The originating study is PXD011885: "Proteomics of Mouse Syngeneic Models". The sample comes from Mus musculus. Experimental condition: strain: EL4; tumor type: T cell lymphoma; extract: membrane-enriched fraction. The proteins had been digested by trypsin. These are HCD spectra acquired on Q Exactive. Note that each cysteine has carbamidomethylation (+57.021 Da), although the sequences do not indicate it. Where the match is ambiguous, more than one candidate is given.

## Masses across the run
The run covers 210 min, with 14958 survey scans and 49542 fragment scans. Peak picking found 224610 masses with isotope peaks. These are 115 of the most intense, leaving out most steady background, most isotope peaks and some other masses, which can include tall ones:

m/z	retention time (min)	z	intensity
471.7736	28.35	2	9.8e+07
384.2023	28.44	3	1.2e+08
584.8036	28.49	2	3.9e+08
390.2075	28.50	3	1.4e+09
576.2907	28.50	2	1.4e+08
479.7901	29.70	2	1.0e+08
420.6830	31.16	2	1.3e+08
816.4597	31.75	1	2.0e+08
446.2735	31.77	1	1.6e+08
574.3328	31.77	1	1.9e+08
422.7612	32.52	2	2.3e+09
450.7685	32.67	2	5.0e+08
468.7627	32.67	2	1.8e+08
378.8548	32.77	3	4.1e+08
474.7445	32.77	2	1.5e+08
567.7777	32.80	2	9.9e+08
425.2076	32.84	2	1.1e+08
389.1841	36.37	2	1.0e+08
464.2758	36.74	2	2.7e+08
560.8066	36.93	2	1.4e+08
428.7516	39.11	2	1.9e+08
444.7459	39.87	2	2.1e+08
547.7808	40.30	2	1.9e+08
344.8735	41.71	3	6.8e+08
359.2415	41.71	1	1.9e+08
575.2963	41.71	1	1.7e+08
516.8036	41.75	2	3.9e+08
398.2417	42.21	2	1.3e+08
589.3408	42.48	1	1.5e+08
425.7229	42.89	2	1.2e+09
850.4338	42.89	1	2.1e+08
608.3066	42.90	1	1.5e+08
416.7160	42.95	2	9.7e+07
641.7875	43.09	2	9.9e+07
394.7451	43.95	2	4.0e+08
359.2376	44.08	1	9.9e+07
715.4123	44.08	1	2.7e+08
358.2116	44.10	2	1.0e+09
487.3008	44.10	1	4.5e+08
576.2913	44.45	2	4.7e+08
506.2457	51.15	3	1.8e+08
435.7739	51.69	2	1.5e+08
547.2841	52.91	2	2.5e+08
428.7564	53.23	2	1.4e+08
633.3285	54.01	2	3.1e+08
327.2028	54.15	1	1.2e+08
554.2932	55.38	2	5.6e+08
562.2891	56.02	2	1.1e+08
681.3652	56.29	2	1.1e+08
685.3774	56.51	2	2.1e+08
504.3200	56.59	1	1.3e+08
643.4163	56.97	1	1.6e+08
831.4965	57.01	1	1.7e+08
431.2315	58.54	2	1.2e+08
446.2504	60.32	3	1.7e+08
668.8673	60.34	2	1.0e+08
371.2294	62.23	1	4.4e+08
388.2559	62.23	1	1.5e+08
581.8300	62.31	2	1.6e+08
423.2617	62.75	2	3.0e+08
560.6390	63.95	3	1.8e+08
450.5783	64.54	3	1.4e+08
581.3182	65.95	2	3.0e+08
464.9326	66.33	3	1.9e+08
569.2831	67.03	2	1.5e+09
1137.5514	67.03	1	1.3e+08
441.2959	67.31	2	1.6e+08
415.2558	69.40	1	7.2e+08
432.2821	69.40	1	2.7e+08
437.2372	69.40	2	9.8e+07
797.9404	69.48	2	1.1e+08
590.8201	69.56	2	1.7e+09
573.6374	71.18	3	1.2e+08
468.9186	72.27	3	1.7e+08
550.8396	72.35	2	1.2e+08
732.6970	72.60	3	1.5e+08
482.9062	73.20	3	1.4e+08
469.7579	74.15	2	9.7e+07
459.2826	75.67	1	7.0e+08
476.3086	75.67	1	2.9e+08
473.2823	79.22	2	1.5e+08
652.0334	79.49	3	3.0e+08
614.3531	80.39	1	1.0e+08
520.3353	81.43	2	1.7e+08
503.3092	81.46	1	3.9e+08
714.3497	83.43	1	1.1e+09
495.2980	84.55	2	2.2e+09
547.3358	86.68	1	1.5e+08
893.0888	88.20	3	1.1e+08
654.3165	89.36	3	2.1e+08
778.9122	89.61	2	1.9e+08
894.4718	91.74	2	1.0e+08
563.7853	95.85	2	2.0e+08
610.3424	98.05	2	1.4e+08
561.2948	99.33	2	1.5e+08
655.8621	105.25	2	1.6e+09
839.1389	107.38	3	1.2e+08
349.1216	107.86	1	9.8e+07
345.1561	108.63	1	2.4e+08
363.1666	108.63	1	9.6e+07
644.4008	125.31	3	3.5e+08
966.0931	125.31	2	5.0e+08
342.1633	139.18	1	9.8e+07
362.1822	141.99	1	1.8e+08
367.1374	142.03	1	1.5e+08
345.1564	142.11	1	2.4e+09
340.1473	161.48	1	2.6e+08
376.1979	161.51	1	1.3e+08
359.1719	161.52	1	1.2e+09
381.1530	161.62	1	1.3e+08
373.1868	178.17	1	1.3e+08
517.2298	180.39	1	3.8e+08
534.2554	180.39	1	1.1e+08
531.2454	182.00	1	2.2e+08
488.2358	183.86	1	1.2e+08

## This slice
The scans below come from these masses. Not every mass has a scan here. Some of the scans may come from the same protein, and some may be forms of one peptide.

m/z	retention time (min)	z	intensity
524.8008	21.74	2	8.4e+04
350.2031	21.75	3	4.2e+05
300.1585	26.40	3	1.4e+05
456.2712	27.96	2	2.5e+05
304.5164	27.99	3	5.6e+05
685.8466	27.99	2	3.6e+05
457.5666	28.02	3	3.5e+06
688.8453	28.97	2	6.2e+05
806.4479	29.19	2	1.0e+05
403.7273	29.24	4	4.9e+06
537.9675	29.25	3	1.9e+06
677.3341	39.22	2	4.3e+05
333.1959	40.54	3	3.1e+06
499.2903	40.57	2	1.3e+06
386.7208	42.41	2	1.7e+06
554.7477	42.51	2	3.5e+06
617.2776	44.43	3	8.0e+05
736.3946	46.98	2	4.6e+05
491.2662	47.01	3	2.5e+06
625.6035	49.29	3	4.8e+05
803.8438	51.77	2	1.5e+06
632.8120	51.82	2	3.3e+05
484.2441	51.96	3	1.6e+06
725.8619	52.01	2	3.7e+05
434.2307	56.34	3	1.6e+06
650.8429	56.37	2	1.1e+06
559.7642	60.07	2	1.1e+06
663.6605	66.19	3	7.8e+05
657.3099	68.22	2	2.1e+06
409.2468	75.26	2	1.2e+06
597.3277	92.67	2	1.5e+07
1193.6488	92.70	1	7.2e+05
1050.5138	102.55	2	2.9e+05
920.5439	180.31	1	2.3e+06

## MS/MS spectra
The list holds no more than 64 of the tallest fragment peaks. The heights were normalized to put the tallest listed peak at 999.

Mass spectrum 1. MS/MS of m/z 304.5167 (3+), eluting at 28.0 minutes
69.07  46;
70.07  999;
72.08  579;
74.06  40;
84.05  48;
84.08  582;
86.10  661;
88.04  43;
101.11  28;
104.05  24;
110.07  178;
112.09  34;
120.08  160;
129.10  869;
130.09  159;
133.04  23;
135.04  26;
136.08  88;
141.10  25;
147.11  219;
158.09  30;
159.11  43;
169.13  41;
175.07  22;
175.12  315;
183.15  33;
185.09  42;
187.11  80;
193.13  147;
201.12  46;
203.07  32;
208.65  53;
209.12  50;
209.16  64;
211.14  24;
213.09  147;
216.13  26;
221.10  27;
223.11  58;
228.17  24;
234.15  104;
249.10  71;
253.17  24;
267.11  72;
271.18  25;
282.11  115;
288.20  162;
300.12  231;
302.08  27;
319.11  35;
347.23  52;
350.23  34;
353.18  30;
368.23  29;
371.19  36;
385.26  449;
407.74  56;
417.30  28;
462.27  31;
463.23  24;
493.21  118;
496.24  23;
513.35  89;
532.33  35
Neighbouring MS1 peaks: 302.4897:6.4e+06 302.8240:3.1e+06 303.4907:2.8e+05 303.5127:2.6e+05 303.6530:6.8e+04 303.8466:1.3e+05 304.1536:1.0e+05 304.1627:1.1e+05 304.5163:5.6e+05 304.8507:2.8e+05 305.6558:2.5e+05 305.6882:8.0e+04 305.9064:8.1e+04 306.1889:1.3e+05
Candidate: PDSVKPLR
Confidence: 99%
From: Proliferation marker protein Ki-67 (Mki67, E9PVX6)
What each peak is: 70.07 (imm. P) | 72.08 (imm. V) | 84.08 (imm. K-NH3) | 86.10 (imm. L/I) | 88.04 (imm. D) | 101.11 (imm. K) | 112.09 (imm. R-NH3) | 158.09 (y1-NH3+) | 159.11 (SV-CO internal) | 175.07 (DS-CO internal) | 175.12 (y1+) | 183.15 (PL-CO internal) | 185.09 (a2+) | 187.11 (SV internal) | 193.13 (y3++) | 203.07 (DS internal) | 211.14 (PL internal) | 213.09 (b2+) | 228.17 (VK internal) | 271.18 (y2-NH3+) | 282.11 (b3-H2O+) | 288.20 (y2+) | 300.12 (b3+) | 350.23 (y6++) | 368.23 (y3-NH3+) | 385.26 (y3+) | 407.74 (y7++) | 513.35 (y4+)

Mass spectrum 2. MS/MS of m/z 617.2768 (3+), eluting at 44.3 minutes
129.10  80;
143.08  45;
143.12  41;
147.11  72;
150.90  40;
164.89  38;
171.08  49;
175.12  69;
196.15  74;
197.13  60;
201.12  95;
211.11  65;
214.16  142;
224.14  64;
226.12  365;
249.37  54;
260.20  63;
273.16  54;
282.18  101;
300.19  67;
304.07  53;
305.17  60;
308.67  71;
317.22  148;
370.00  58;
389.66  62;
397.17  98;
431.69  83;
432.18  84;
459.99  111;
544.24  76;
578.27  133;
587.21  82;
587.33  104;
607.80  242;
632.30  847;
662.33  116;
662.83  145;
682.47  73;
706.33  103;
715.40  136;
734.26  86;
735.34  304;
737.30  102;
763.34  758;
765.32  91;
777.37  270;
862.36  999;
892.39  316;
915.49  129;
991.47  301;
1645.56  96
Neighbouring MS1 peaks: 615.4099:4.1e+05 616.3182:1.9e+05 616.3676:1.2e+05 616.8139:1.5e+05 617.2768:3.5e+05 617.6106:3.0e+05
Candidate: SRGTTEMPQPCEAEEK
Confidence: 90%
From: Proliferation marker protein Ki-67 (Mki67, E9PVX6)
What each peak is: 129.10 (y1-H2O+) | 147.11 (y1+) | 431.69 (y7++) | 432.18 (y7++ isotope) | 544.24 (y9++) | 587.21 (PCEAE internal) | 632.30 (b6+) | 735.34 (a7+) | 763.34 (b7+) | 862.36 (y7+)

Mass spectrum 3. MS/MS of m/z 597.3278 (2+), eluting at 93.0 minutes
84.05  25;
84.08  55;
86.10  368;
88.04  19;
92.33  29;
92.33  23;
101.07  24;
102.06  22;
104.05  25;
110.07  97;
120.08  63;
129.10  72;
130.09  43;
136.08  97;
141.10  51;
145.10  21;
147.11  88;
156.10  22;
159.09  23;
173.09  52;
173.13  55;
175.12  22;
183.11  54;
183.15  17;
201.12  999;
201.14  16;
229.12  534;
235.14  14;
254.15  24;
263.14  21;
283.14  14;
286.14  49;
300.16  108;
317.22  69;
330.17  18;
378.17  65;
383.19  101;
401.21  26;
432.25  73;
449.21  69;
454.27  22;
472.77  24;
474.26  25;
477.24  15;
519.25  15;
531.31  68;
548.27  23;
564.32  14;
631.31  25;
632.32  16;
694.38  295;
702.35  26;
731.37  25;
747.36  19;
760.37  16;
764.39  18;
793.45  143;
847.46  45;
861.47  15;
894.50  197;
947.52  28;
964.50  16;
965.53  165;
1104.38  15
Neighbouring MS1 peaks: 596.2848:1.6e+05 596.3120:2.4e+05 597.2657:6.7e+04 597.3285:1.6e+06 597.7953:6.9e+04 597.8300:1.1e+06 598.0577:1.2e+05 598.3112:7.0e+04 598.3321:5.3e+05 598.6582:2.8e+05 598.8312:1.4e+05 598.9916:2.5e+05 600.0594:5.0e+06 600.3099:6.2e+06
Candidate: SIEAAVEFISK
Confidence: 85%
Other possibilities: SIEAVAEFISK [5%]
From: Serine/threonine-protein kinase LATS1 (Lats1, Q8BYR2)
What each peak is under the best match: 84.05 (imm. E-H2O) | 84.08 (imm. K-NH3) | 86.10 (imm. L/I) | 102.06 (imm. E) | 120.08 (imm. F) | 129.10 (y1-H2O+) | 130.09 (y1-NH3+) | 147.11 (y1+) | 173.13 (a2+) | 183.11 (b2-H2O+) | 201.12 (b2+) | 229.12 (VE internal) | 300.16 (AVE internal) | 330.17 (b3+) | 383.19 (b4-H2O+) | 401.21 (b4+) | 477.24 (EFIS internal) | 793.45 (y7+) | 847.46 (y8-NH3+)

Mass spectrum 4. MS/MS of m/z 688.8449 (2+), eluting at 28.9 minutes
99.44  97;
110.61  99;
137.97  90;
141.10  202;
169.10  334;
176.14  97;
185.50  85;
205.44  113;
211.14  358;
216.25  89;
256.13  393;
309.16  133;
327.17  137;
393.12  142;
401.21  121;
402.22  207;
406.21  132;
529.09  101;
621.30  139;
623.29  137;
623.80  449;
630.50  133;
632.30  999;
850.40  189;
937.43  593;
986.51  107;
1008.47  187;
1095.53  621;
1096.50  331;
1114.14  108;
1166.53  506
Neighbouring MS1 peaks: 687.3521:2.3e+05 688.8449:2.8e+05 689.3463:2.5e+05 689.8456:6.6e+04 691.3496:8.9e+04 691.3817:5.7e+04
Candidate: IPASASTQSQGSSR
Confidence: 99%
From: Transmembrane protein 176A (Tmem176a, Q9DCS1)
What each peak is: 141.10 (PA-CO internal) | 169.10 (PA internal) | 211.14 (b2+) | 256.13 (PAS internal) | 327.17 (PASA internal) | 406.21 (y4+) | 621.30 (y6+) | 623.29 (y13-H2O++) | 623.80 (y13-NH3++) | 632.30 (y13++) | 850.40 (y8+) | 937.43 (y9+) | 1008.47 (y10+) | 1166.53 (y12+)

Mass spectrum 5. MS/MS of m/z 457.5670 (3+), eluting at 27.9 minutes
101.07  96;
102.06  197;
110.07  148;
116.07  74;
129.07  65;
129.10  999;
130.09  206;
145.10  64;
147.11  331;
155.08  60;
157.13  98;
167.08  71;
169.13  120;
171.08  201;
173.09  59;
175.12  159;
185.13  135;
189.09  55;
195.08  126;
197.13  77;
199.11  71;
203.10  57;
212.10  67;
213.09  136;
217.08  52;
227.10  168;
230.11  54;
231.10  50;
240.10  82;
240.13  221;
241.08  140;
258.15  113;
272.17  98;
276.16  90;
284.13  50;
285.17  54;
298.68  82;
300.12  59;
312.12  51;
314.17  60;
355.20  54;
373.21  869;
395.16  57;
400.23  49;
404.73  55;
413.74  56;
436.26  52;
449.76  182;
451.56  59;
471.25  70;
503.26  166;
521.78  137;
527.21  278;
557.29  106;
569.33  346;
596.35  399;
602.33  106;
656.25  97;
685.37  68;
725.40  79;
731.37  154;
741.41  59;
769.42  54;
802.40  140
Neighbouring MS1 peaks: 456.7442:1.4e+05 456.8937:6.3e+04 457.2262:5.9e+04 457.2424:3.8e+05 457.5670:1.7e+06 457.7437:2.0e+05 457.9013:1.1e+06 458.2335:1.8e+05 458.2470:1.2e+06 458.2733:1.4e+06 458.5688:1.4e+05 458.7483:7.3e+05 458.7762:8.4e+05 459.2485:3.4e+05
Candidate: QEATDEKPVPEK
Confidence: 99%
From: Proliferation marker protein Ki-67 (Mki67, E9PVX6)
What each peak is: 101.07 (a1+) | 102.06 (imm. E) | 129.10 (y1-H2O+) | 130.09 (y1-NH3+) | 147.11 (y1+) | 230.11 (a2+) | 240.10 (b2-H2O+) | 241.08 (b2-NH3+) | 258.15 (y2-H2O+) | 276.16 (y2+) | 285.17 (y5++) | 312.12 (b3-NH3+) | 355.20 (y3-H2O+) | 373.21 (y3+) | 404.73 (y7-H2O++) | 413.74 (y7++) | 451.56 (precursor-H2O+++) | 471.25 (y8++) | 521.78 (y9++) | 527.21 (b5-H2O+) | 557.29 (y10++) | 569.33 (y5+) | 656.25 (b6-H2O+)

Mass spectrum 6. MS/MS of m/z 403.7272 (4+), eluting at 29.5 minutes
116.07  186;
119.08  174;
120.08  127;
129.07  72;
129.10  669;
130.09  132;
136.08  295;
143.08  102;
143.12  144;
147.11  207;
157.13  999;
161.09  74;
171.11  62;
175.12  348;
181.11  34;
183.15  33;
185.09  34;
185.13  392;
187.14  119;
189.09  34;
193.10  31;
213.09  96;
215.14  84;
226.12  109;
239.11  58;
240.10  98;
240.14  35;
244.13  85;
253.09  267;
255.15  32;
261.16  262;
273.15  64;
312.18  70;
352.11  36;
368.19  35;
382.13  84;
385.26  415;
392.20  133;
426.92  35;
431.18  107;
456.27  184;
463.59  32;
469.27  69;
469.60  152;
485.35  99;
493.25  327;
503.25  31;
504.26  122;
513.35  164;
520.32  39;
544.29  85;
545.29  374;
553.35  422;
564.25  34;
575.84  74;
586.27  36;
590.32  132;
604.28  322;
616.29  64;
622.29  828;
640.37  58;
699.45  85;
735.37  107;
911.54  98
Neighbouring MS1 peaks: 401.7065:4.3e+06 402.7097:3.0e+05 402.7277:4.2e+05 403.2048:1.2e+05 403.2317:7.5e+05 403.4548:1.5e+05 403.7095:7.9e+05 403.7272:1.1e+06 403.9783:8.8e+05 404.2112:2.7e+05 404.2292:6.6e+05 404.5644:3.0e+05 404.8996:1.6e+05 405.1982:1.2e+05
Against scan 1, the neutral mass is about 700.35 Da heavier. Shared peaks include scan 1's y1+, y3+ and y4+.
Candidate: STQQQKPDSVKPLR
Confidence: 90%
From: Proliferation marker protein Ki-67 (Mki67, E9PVX6)
What each peak is: 161.09 (a2+) | 175.12 (y1+) | 189.09 (b2+) | 385.26 (y3+) | 456.27 (y8++) | 513.35 (y4+) | 520.32 (y9++) | 575.84 (y10-NH3++) | 699.45 (y6+) | 911.54 (y8+)

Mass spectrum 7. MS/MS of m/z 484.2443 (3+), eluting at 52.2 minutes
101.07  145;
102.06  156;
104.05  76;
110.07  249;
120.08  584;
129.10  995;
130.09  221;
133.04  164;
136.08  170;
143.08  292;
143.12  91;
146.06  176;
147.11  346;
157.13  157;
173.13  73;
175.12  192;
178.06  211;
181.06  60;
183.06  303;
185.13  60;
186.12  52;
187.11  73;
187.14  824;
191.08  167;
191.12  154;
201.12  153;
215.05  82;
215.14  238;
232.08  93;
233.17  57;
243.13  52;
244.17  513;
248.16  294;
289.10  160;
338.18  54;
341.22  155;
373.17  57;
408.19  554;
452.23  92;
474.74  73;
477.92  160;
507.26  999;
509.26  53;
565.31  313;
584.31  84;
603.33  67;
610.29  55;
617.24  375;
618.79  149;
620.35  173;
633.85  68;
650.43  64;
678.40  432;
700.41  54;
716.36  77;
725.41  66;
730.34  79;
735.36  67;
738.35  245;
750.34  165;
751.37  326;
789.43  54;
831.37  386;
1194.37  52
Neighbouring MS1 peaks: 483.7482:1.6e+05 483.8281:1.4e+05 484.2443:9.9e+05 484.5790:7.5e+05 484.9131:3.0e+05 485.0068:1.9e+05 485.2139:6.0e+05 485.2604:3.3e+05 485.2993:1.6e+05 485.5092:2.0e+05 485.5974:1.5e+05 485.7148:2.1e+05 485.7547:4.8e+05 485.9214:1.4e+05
Candidate: TLKEDEDIVCTK
Confidence: 99%
From: Proliferation marker protein Ki-67 (Mki67, E9PVX6)
What each peak is: 102.06 (imm. E) | 129.10 (y1-H2O+) | 130.09 (y1-NH3+) | 133.04 (imm. C(cam)) | 147.11 (y1+) | 187.14 (a2+) | 215.14 (b2+) | 248.16 (y2+) | 373.17 (KED internal) | 408.19 (y3+) | 507.26 (y4+) | 610.29 (y10-NH3++) | 618.79 (y10++) | 620.35 (y5+) | 831.37 (b7+)

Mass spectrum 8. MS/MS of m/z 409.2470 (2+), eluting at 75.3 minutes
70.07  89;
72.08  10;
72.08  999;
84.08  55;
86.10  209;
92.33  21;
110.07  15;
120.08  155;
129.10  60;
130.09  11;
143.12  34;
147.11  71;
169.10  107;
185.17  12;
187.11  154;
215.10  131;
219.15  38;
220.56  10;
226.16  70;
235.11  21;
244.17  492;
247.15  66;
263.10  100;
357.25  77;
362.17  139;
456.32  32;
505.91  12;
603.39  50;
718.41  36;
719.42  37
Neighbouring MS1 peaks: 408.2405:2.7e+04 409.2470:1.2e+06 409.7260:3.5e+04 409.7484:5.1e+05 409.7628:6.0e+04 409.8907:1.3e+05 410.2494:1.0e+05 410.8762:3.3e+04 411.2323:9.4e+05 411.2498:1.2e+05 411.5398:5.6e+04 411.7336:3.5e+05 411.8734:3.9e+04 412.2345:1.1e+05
Candidate: VDFVIPK
Confidence: 99%
From: Cold shock domain-containing protein E1 (Csde1, Q91W50)
What each peak is: 70.07 (imm. P) | 72.08 (imm. V) | 84.08 (imm. K-NH3) | 86.10 (imm. L/I) | 120.08 (imm. F) | 129.10 (y1-H2O+) | 130.09 (y1-NH3+) | 147.11 (y1+) | 187.11 (a2+) | 215.10 (b2+) | 219.15 (FV-CO internal) | 226.16 (y2-H2O+) | 235.11 (DF-CO internal) | 244.17 (y2+) | 247.15 (FV internal) | 263.10 (DF internal) | 357.25 (y3+) | 362.17 (b3+) | 456.32 (y4+) | 603.39 (y5+) | 718.41 (y6+)

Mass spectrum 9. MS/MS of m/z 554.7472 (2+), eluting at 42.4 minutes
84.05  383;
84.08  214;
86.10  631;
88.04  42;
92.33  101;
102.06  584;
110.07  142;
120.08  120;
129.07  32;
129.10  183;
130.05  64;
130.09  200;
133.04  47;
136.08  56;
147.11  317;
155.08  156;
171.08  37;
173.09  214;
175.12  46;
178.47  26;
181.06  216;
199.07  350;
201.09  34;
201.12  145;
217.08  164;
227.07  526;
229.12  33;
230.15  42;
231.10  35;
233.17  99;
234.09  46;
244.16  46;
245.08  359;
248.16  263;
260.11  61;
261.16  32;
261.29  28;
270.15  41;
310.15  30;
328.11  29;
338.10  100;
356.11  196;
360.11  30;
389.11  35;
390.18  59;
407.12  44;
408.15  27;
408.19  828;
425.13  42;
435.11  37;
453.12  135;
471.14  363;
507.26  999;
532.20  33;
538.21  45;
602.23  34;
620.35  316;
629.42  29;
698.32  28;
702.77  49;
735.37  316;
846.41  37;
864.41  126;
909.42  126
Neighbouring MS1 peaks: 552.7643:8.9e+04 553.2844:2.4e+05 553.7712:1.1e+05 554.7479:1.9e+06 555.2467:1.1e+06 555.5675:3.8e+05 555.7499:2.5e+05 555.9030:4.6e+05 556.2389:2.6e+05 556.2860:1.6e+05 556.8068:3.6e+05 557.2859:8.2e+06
Against scan 7, the neutral mass is about 342.23 Da lighter. The peaks in common include scan 7's y1+, y2+, y3+, y4+ and y5+.
Candidate: EDEDIVCTK
Confidence: 99%
From: Proliferation marker protein Ki-67 (Mki67, E9PVX6)
What each peak is: 84.05 (imm. E-H2O) | 84.08 (imm. K-NH3) | 86.10 (imm. L/I) | 88.04 (imm. D) | 102.06 (a1+) | 129.10 (y1-H2O+) | 130.09 (y1-NH3+) | 133.04 (imm. C(cam)) | 147.11 (y1+) | 201.12 (DI-CO internal) | 217.08 (a2+) | 227.07 (b2-H2O+) | 229.12 (DI internal) | 230.15 (y2-H2O+) | 245.08 (b2+) | 248.16 (y2+) | 260.11 (VC internal) | 356.11 (b3-H2O+) | 360.11 (DED internal) | 390.18 (y3-H2O+) | 408.19 (y3+) | 471.14 (b4-H2O+) | 507.26 (y4+) | 602.23 (b5+) | 620.35 (y5+) | 735.37 (y6+) | 846.41 (y7-H2O+) | 864.41 (y7+)

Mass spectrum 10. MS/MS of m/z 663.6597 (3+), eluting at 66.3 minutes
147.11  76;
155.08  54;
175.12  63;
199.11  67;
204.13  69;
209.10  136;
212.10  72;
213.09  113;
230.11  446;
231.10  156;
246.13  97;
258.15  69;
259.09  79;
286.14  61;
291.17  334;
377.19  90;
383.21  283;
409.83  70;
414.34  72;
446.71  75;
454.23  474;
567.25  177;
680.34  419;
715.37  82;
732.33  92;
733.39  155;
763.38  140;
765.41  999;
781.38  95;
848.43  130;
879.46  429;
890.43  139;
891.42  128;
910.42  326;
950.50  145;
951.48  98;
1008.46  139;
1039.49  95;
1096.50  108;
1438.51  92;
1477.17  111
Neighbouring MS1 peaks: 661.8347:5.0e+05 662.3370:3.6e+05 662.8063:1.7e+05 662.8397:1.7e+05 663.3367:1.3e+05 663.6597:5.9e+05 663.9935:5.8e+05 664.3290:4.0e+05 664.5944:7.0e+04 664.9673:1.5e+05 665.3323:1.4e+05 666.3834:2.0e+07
Candidate: AHSVN(deam)GITEEANPTIYSGK
Confidence: 95%
From: Cold shock domain-containing protein E1 (Csde1, Q91W50)
What each peak is: 147.11 (y1+) | 199.11 (PT internal) | 204.13 (y2+) | 209.10 (b2+) | 212.10 (NP internal) | 213.09 (TE-H2O internal) | 231.10 (TE internal) | 259.09 (EE internal) | 286.14 (N(deam)GI internal) | 291.17 (y3+) | 377.19 (b4-H2O+) | 383.21 (y7++) | 446.71 (b9-H2O++) | 454.23 (y4+) | 567.25 (b6+) | 680.34 (b7+) | 763.38 (b8-H2O+) | 765.41 (y7+) | 781.38 (b8+) | 879.46 (y8+) | 910.42 (b9+) | 950.50 (y9+) | 1039.49 (b10+)

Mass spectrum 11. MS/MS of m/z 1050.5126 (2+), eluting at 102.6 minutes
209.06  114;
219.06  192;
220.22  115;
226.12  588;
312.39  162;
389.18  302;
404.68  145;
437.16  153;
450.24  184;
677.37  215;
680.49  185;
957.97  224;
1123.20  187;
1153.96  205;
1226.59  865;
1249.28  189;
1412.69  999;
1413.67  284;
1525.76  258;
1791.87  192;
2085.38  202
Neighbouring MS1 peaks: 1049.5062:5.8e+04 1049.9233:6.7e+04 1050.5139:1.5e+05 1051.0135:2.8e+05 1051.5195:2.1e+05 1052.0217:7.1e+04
Candidate: GEPQYISVGYVDDVQFQR
Confidence: 90%
From: Histocompatibility 2, M region locus 3 (H2-M3, Q31093)
What each peak is: 226.12 (PQ internal) | 389.18 (PQY internal) | 450.24 (y3+) | 677.37 (y5+) | 1226.59 (y10+) | 1412.69 (y12+) | 1525.76 (y13+)

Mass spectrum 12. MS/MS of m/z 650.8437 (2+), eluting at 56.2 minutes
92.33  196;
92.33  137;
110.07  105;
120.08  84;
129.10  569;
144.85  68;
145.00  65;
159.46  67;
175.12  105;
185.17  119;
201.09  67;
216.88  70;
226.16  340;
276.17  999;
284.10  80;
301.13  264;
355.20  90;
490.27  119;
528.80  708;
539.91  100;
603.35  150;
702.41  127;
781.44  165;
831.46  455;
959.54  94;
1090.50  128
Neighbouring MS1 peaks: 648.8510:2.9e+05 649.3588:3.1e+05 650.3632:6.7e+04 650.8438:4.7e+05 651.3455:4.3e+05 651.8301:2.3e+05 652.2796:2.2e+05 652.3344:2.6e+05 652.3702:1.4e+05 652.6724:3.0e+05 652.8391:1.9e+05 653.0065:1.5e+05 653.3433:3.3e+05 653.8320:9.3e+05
Candidate: EDPKEVLVDTR
Confidence: 99%
From: Proliferation marker protein Ki-67 (Mki67, E9PVX6)
What each peak is: 175.12 (y1+) | 226.16 (PK internal) | 276.17 (y2+) | 355.20 (PKE internal) | 490.27 (y4+) | 528.80 (y9++) | 603.35 (y5+) | 702.41 (y6+) | 831.46 (y7+) | 959.54 (y8+)

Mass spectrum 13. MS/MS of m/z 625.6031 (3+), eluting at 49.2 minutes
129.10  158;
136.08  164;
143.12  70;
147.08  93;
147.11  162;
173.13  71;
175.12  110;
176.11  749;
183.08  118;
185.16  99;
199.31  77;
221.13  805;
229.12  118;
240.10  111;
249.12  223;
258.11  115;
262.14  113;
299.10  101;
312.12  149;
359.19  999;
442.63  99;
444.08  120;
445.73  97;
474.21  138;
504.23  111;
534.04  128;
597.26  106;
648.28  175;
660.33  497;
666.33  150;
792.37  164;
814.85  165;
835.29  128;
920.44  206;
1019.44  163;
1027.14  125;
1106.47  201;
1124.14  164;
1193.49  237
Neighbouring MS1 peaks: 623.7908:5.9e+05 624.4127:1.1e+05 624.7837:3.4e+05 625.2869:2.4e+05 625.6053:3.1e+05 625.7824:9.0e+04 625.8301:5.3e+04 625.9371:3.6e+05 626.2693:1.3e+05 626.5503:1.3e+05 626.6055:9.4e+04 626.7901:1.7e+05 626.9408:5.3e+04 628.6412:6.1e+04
Candidate: FTSSSTASSYNHMDPDK
Confidence: 99%
From: Torsin-1A-interacting protein 1 (Tor1aip1, Q921T2)
What each peak is: 129.10 (y1-H2O+) | 136.08 (imm. Y) | 147.11 (y1+) | 221.13 (a2+) | 249.12 (b2+) | 262.14 (y2+) | 359.19 (y3+) | 474.21 (y4+) | 1019.44 (b10+) | 1106.47 (y9+) | 1193.49 (y10+)

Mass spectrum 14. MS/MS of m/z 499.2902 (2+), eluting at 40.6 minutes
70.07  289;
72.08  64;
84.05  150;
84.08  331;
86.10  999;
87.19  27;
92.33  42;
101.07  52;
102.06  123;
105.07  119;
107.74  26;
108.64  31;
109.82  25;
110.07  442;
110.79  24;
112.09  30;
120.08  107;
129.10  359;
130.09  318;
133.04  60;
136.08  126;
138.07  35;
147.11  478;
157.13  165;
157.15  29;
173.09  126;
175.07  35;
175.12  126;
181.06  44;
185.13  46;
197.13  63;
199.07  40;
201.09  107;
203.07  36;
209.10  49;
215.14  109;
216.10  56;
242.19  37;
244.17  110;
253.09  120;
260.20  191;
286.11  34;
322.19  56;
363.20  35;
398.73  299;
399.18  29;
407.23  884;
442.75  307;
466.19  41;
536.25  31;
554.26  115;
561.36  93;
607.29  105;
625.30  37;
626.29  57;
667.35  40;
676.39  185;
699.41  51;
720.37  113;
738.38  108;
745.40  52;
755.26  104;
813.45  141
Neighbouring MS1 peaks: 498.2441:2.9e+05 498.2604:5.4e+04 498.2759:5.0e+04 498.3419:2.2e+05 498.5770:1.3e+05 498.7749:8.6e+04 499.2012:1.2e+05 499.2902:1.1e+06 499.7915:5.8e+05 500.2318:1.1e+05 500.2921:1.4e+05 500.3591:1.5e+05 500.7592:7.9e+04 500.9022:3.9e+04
Candidate: LAHDTSILK
Confidence: 99%
From: Proliferation marker protein Ki-67 (Mki67, E9PVX6)
What each peak is: 84.08 (imm. K-NH3) | 86.10 (imm. L/I) | 110.07 (imm. H) | 129.10 (y1-H2O+) | 130.09 (y1-NH3+) | 147.11 (y1+) | 157.13 (a2+) | 185.13 (b2+) | 209.10 (AH internal) | 242.19 (y2-H2O+) | 253.09 (HD internal) | 260.20 (y2+) | 322.19 (b3+) | 407.23 (y7++) | 442.75 (y8++) | 561.36 (y5+) | 607.29 (b6-H2O+) | 625.30 (b6+) | 676.39 (y6+) | 720.37 (b7-H2O+) | 738.38 (b7+) | 813.45 (y7+)

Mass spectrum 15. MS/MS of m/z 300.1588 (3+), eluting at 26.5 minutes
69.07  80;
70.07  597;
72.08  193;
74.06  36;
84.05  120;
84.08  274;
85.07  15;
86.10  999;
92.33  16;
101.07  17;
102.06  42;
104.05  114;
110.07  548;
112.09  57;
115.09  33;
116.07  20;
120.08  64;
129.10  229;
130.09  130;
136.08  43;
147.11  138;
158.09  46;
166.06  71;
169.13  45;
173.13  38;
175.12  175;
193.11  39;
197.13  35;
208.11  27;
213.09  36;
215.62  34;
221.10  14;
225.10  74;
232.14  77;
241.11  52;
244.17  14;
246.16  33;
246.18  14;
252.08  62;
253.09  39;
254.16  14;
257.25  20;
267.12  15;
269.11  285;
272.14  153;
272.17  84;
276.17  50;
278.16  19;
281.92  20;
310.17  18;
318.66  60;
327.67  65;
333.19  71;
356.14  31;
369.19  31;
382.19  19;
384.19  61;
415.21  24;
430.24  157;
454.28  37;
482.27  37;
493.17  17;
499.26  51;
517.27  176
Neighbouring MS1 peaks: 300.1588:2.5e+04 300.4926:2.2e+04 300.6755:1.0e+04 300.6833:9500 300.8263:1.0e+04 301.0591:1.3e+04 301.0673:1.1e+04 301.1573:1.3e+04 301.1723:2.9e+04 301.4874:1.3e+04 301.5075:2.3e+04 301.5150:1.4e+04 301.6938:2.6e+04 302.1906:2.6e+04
Candidate: LMHSPTGR
Confidence: 99%
From: Regulator of G-protein signaling 19 (Rgs19, Q9CX84)
What each peak is: 70.07 (imm. P) | 74.06 (imm. T) | 86.10 (imm. L/I) | 104.05 (imm. M) | 110.07 (imm. H) | 112.09 (imm. R-NH3) | 158.09 (y1-NH3+) | 175.12 (y1+) | 215.62 (y4++) | 225.10 (HS internal) | 232.14 (y2+) | 241.11 (MH-CO internal) | 269.11 (MH internal) | 318.66 (y6-H2O++) | 327.67 (y6++) | 333.19 (y3+) | 356.14 (MHS internal) | 382.19 (b3+) | 384.19 (y7-H2O++) | 430.24 (y4+) | 499.26 (y5-H2O+) | 517.27 (y5+)

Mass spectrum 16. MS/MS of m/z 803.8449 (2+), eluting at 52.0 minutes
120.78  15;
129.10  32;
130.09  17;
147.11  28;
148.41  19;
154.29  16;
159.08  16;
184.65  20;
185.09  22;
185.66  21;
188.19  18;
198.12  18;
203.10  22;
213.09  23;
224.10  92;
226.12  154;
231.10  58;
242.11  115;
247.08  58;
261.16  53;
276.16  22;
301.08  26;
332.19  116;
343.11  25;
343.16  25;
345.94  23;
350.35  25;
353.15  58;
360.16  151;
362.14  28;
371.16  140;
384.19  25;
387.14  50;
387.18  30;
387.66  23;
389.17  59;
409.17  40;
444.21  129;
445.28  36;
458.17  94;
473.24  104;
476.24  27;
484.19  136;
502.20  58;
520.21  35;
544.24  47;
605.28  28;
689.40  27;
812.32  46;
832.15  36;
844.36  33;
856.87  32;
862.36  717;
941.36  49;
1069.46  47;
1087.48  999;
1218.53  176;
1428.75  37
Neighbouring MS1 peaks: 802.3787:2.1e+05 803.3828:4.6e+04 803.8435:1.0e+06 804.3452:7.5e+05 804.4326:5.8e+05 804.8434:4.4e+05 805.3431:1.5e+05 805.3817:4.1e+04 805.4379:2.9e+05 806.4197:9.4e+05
Against scan 2, the neutral mass is about 243.13 Da lighter. The peaks in common include scan 2's y1+, y7+ and y9++. Moved by the same mass: that scan's b6+ to 389.17 (b4+ here), b7+ to 520.21 (b5+ here).
Candidate: GTTEMPQPCEAEEK
Confidence: 99%
From: Proliferation marker protein Ki-67 (Mki67, E9PVX6)
What each peak is: 129.10 (y1-H2O+) | 130.09 (y1-NH3+) | 147.11 (y1+) | 159.08 (b2+) | 185.09 (TT-H2O internal) | 198.12 (PQ-CO internal) | 203.10 (TT internal) | 213.09 (TE-H2O internal) | 226.12 (PQ internal) | 231.10 (TE internal) | 242.11 (b3-H2O+) | 276.16 (y2+) | 362.14 (TEM internal) | 371.16 (b4-H2O+) | 387.14 (PCE internal) | 387.18 (y3-H2O+) | 389.17 (b4+) | 458.17 (PCEA internal) | 476.24 (y4+) | 502.20 (b5-H2O+) | 520.21 (b5+) | 544.24 (y9++) | 605.28 (y5+) | 844.36 (y7-H2O+) | 862.36 (y7+) | 1069.46 (y9-H2O+) | 1087.48 (y9+) | 1218.53 (y10+)

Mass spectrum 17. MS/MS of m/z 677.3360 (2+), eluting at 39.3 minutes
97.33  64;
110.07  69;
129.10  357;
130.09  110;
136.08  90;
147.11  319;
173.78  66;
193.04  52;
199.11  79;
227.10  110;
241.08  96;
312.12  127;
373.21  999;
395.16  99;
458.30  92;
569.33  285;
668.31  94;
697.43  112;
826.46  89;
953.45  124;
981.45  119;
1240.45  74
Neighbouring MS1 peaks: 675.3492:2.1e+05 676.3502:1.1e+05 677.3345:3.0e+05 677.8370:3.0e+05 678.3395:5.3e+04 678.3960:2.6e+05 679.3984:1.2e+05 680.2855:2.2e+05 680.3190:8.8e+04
Relative to scan 5, the neutral mass is about 17.02 Da lighter. Recurring here: that scan's y1+, y3+ and y5+.
Candidate: (pyro)-QEATDEKPVPEK
Confidence: 99%
From: Proliferation marker protein Ki-67 (Mki67, E9PVX6)
What each peak is: 129.10 (y1-H2O+) | 130.09 (y1-NH3+) | 147.11 (y1+) | 199.11 (PE-CO internal) | 227.10 (PE internal) | 241.08 (b2+) | 312.12 (b3+) | 373.21 (y3+) | 395.16 (b4-H2O+) | 569.33 (y5+) | 697.43 (y6+) | 826.46 (y7+) | 981.45 (b9+)

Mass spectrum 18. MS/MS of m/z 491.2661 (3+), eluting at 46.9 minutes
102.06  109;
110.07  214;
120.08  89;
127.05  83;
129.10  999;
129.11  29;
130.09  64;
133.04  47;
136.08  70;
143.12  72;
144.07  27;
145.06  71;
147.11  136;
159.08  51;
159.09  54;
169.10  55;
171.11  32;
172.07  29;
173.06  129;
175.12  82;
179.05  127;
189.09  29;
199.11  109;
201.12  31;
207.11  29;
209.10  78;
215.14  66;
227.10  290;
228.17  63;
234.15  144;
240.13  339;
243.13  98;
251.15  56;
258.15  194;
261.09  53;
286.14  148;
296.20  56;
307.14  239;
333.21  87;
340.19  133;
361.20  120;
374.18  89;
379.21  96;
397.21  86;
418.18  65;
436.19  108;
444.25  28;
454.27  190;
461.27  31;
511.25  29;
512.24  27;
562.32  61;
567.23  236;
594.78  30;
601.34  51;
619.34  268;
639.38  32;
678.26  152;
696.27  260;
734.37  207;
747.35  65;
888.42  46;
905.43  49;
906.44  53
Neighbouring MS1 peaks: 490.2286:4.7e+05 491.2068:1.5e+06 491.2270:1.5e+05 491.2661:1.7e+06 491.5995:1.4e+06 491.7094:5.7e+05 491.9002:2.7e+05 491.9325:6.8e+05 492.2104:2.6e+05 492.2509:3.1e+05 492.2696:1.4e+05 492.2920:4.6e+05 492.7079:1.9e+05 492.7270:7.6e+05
Candidate: KVPEIGNN(deam)GTQVSK
Confidence: 98%
From: Proliferation marker protein Ki-67 (Mki67, E9PVX6)
What each peak is: 102.06 (imm. E) | 129.10 (y1-H2O+) | 130.09 (y1-NH3+) | 147.11 (y1+) | 228.17 (b2+) | 234.15 (y2+) | 333.21 (y3+) | 340.19 (PEI internal) | 361.20 (b7-NH3++) | 397.21 (PEIG internal) | 444.25 (y4-NH3+) | 454.27 (b4+) | 461.27 (y4+) | 511.25 (PEIGN internal) | 562.32 (y5+) | 601.34 (y6-H2O+) | 619.34 (y6+) | 734.37 (y7+) | 905.43 (y9+) | 906.44 (y9+ isotope)

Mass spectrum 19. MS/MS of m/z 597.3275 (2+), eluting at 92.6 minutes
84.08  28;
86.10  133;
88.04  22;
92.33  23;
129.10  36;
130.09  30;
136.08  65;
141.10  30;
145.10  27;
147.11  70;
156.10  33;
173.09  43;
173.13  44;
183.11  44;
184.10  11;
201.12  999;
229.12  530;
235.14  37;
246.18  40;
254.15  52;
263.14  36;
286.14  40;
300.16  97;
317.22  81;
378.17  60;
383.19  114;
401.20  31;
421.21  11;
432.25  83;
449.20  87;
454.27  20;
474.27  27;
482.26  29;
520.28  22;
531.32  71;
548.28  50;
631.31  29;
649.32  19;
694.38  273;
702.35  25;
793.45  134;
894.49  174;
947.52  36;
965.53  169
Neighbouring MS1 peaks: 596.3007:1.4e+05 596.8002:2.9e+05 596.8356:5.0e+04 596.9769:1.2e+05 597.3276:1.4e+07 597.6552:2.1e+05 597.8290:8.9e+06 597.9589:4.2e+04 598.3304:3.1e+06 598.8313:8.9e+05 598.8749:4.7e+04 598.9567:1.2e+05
Same precursor as scan 3 and at about the same time. Shared peaks include scan 3's b2+, b4+, y1+ and y7+.
Candidate: SIEAAVEFISK
Confidence: 75%
Other possibilities: SIEAVAEFISK [15%]
From: Serine/threonine-protein kinase LATS1 (Lats1, Q8BYR2), if the peptide is right
What each peak is under the best match: 84.08 (imm. K-NH3) | 86.10 (imm. L/I) | 129.10 (y1-H2O+) | 130.09 (y1-NH3+) | 147.11 (y1+) | 173.13 (a2+) | 183.11 (b2-H2O+) | 201.12 (b2+) | 300.16 (AVE internal) | 383.19 (b4-H2O+) | 401.20 (b4+) | 793.45 (y7+)

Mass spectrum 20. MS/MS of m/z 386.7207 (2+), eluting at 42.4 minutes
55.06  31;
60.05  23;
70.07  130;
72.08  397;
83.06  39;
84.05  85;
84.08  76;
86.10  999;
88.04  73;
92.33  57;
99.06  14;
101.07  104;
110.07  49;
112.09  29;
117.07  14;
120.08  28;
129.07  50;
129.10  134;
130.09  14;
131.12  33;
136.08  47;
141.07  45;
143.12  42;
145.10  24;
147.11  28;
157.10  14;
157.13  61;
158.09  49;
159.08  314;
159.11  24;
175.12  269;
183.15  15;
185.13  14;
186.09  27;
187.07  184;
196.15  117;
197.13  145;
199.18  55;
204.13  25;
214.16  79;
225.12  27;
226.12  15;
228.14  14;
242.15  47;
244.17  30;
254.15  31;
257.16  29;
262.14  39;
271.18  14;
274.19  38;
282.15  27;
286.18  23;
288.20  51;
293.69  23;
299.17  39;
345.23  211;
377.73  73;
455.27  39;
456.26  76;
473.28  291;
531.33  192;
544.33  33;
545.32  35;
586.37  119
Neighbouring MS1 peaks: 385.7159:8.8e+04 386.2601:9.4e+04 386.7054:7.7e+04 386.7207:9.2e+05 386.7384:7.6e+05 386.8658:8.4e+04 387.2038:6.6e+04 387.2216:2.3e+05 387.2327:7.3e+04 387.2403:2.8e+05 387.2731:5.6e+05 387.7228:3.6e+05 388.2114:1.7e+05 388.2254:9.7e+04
Candidate: DALQAVR
Confidence: 99%
From: Signal recognition particle subunit SRP68 (Srp68, Q8BMA6)
What each peak is: 72.08 (imm. V) | 84.05 (imm. Q-NH3) | 86.10 (imm. L/I) | 88.04 (a1+) | 101.07 (imm. Q) | 112.09 (imm. R-NH3) | 157.13 (AL-CO internal) | 158.09 (y1-NH3+) | 159.08 (a2+) | 175.12 (y1+) | 185.13 (AL internal) | 187.07 (b2+) | 214.16 (LQ-CO internal) | 242.15 (LQ internal) | 257.16 (y2-NH3+) | 274.19 (y2+) | 282.15 (b3-H2O+) | 293.69 (y5++) | 299.17 (QAV internal) | 345.23 (y3+) | 455.27 (y4-H2O+) | 456.26 (y4-NH3+) | 473.28 (y4+) | 586.37 (y5+)

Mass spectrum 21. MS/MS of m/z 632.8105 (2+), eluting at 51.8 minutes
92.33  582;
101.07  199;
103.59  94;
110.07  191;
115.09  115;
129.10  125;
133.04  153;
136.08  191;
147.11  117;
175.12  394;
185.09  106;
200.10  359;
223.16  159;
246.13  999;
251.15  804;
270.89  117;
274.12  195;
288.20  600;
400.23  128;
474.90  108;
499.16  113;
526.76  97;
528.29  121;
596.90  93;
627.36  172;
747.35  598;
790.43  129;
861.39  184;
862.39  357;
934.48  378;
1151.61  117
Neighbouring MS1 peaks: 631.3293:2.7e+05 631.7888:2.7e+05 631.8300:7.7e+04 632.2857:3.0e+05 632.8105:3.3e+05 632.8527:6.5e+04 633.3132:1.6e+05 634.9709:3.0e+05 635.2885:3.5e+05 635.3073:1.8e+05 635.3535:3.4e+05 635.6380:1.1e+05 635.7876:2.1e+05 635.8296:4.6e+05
Candidate: AAGMGSYVQPQR
Confidence: 99%
From: Zinc finger protein 593 (Znf593, Q9DB42)
What each peak is: 101.07 (imm. Q) | 115.09 (a2+) | 136.08 (imm. Y) | 175.12 (y1+) | 200.10 (b3+) | 400.23 (y3+) | 528.29 (y4+) | 627.36 (y5+) | 790.43 (y6+) | 934.48 (y8+)

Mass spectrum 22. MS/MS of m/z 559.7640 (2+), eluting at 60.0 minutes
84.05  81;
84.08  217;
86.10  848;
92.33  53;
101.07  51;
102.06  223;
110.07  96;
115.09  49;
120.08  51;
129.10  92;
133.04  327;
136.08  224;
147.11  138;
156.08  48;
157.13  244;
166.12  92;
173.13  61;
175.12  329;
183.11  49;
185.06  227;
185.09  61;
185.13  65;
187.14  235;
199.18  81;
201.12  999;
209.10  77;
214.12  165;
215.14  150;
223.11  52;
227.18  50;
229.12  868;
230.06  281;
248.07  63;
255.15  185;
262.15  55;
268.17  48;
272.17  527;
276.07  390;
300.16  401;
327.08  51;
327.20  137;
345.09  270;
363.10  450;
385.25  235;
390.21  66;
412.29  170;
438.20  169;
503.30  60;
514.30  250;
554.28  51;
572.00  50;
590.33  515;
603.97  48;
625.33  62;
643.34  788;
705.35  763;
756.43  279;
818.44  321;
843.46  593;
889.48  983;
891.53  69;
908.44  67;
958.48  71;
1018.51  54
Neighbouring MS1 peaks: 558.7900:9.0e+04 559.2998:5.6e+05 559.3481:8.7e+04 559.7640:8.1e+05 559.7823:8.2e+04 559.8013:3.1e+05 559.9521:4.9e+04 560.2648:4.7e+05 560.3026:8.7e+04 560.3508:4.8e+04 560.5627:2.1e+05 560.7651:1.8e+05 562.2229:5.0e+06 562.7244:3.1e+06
Candidate: CDSIEEIPR
Confidence: 99%
From: Histocompatibility 2, M region locus 3 (H2-M3, Q31093)
What each peak is: 84.05 (imm. E-H2O) | 86.10 (imm. L/I) | 102.06 (imm. E) | 133.04 (a1+) | 175.12 (y1+) | 248.07 (a2+) | 255.15 (y2-NH3+) | 272.17 (y2+) | 276.07 (b2+) | 345.09 (b3-H2O+) | 363.10 (b3+) | 385.25 (y3+) | 514.30 (y4+) | 625.33 (y5-H2O+) | 643.34 (y5+) | 756.43 (y6+) | 843.46 (y7+) | 958.48 (y8+)
Probable co-eluting peptide: VEALDSLQSR/2 at m/z 559.30, with 229.12 (b2+) | 262.15 (y2+) | 300.16 (b3+) | 390.21 (y3+) | 503.30 (y4+) | 590.33 (y5+) | 705.35 (y6+) | 818.44 (y7+) | 889.48 (y8+)

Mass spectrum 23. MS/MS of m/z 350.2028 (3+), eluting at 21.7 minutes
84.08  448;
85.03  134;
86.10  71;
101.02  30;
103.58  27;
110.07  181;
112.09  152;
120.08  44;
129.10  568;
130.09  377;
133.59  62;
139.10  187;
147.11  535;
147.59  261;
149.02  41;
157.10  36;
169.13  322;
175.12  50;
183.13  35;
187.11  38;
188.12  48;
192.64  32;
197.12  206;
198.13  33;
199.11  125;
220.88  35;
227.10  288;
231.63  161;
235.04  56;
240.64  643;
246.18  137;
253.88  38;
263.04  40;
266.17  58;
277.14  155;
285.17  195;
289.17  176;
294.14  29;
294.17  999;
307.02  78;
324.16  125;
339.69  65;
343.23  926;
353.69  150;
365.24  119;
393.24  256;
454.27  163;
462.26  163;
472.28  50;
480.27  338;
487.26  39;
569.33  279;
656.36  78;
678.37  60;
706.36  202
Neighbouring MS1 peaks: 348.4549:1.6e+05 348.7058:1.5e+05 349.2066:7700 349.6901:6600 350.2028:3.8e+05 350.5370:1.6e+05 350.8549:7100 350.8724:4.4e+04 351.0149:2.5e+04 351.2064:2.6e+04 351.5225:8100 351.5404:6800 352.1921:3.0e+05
Candidate: RHVSPEPVK
Confidence: 99%
From: Proliferation marker protein Ki-67 (Mki67, E9PVX6)
What each peak is: 84.08 (imm. K-NH3) | 110.07 (imm. H) | 112.09 (imm. R-NH3) | 129.10 (y1-H2O+) | 130.09 (y1-NH3+) | 147.11 (y1+) | 147.59 (b2++) | 187.11 (VS internal) | 188.12 (b3-H2O++) | 197.12 (b3++) | 199.11 (PE-CO internal) | 227.10 (PE internal) | 231.63 (b4-H2O++) | 240.64 (b4++) | 246.18 (y2+) | 266.17 (a2+) | 277.14 (b2-NH3+) | 285.17 (y5++) | 289.17 (b5++) | 294.17 (b2+) | 324.16 (PEP internal) | 343.23 (y3+) | 353.69 (b6++) | 365.24 (a3+) | 393.24 (b3+) | 454.27 (y4-H2O+) | 462.26 (b4-H2O+) | 472.28 (y4+) | 480.27 (b4+) | 569.33 (y5+) | 656.36 (y6+) | 678.37 (a6+) | 706.36 (b6+)

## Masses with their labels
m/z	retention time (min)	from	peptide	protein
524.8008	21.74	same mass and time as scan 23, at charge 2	RHVSPEPVK	Mki67
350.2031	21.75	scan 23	RHVSPEPVK	Mki67
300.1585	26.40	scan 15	LMHSPTGR	Rgs19
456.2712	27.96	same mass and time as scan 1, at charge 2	PDSVKPLR	Mki67
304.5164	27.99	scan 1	PDSVKPLR	Mki67
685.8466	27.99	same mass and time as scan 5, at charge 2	QEATDEKPVPEK	Mki67
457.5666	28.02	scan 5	QEATDEKPVPEK	Mki67
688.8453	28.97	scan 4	IPASASTQSQGSSR	Tmem176a
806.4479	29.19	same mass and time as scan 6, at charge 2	STQQQKPDSVKPLR	Mki67
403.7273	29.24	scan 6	STQQQKPDSVKPLR	Mki67
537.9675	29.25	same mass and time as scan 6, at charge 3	STQQQKPDSVKPLR	Mki67
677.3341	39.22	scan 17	(pyro)-QEATDEKPVPEK	Mki67
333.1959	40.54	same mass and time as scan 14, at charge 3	LAHDTSILK	Mki67
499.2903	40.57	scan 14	LAHDTSILK	Mki67
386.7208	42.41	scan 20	DALQAVR	Srp68
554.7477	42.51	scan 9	EDEDIVCTK	Mki67
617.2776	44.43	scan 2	SRGTTEMPQPCEAEEK	Mki67
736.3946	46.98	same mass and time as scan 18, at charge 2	KVPEIGNN(deam)GTQVSK	Mki67
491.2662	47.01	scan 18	KVPEIGNN(deam)GTQVSK	Mki67
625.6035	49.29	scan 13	FTSSSTASSYNHMDPDK	Tor1aip1
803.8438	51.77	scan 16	GTTEMPQPCEAEEK	Mki67
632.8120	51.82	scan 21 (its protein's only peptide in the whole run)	AAGMGSYVQPQR	Znf593 (rests on one peptide)
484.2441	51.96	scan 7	TLKEDEDIVCTK	Mki67
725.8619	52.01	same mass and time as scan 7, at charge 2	TLKEDEDIVCTK	Mki67
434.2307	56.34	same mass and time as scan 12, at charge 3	EDPKEVLVDTR	Mki67
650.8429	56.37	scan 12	EDPKEVLVDTR	Mki67
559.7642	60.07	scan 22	CDSIEEIPR	H2-M3
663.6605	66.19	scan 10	AHSVN(deam)GITEEANPTIYSGK	Csde1
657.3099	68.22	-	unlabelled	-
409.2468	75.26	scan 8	VDFVIPK	Csde1
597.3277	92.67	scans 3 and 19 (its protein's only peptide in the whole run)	SIEAAVEFISK	Lats1 (rests on one peptide)
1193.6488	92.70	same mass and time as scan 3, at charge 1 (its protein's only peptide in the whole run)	SIEAAVEFISK	Lats1 (rests on one peptide)
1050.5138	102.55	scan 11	GEPQYISVGYVDDVQFQR	H2-M3
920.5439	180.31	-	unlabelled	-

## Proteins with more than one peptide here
- Scans 1, 2, 5, 6, 7, 9, 12, 14, 16, 17, 18 and 23: 11 peptides of Proliferation marker protein Ki-67 (Mki67, E9PVX6). These scans cover residues 2815-2828, 2877-2899, 2910-2920, 2958-2969, 2977-2985, 3091-3106 and 3160-3171 of its 3177 residues.
- Scans 8 and 10: 2 peptides of Cold shock domain-containing protein E1 (Csde1, Q91W50). These scans cover residues 289-295 and 582-600 of its 798 residues.
- Scans 11 and 22: 2 peptides of Histocompatibility 2, M region locus 3 (H2-M3, Q31093). These scans cover residues 42-68 of its 336 residues.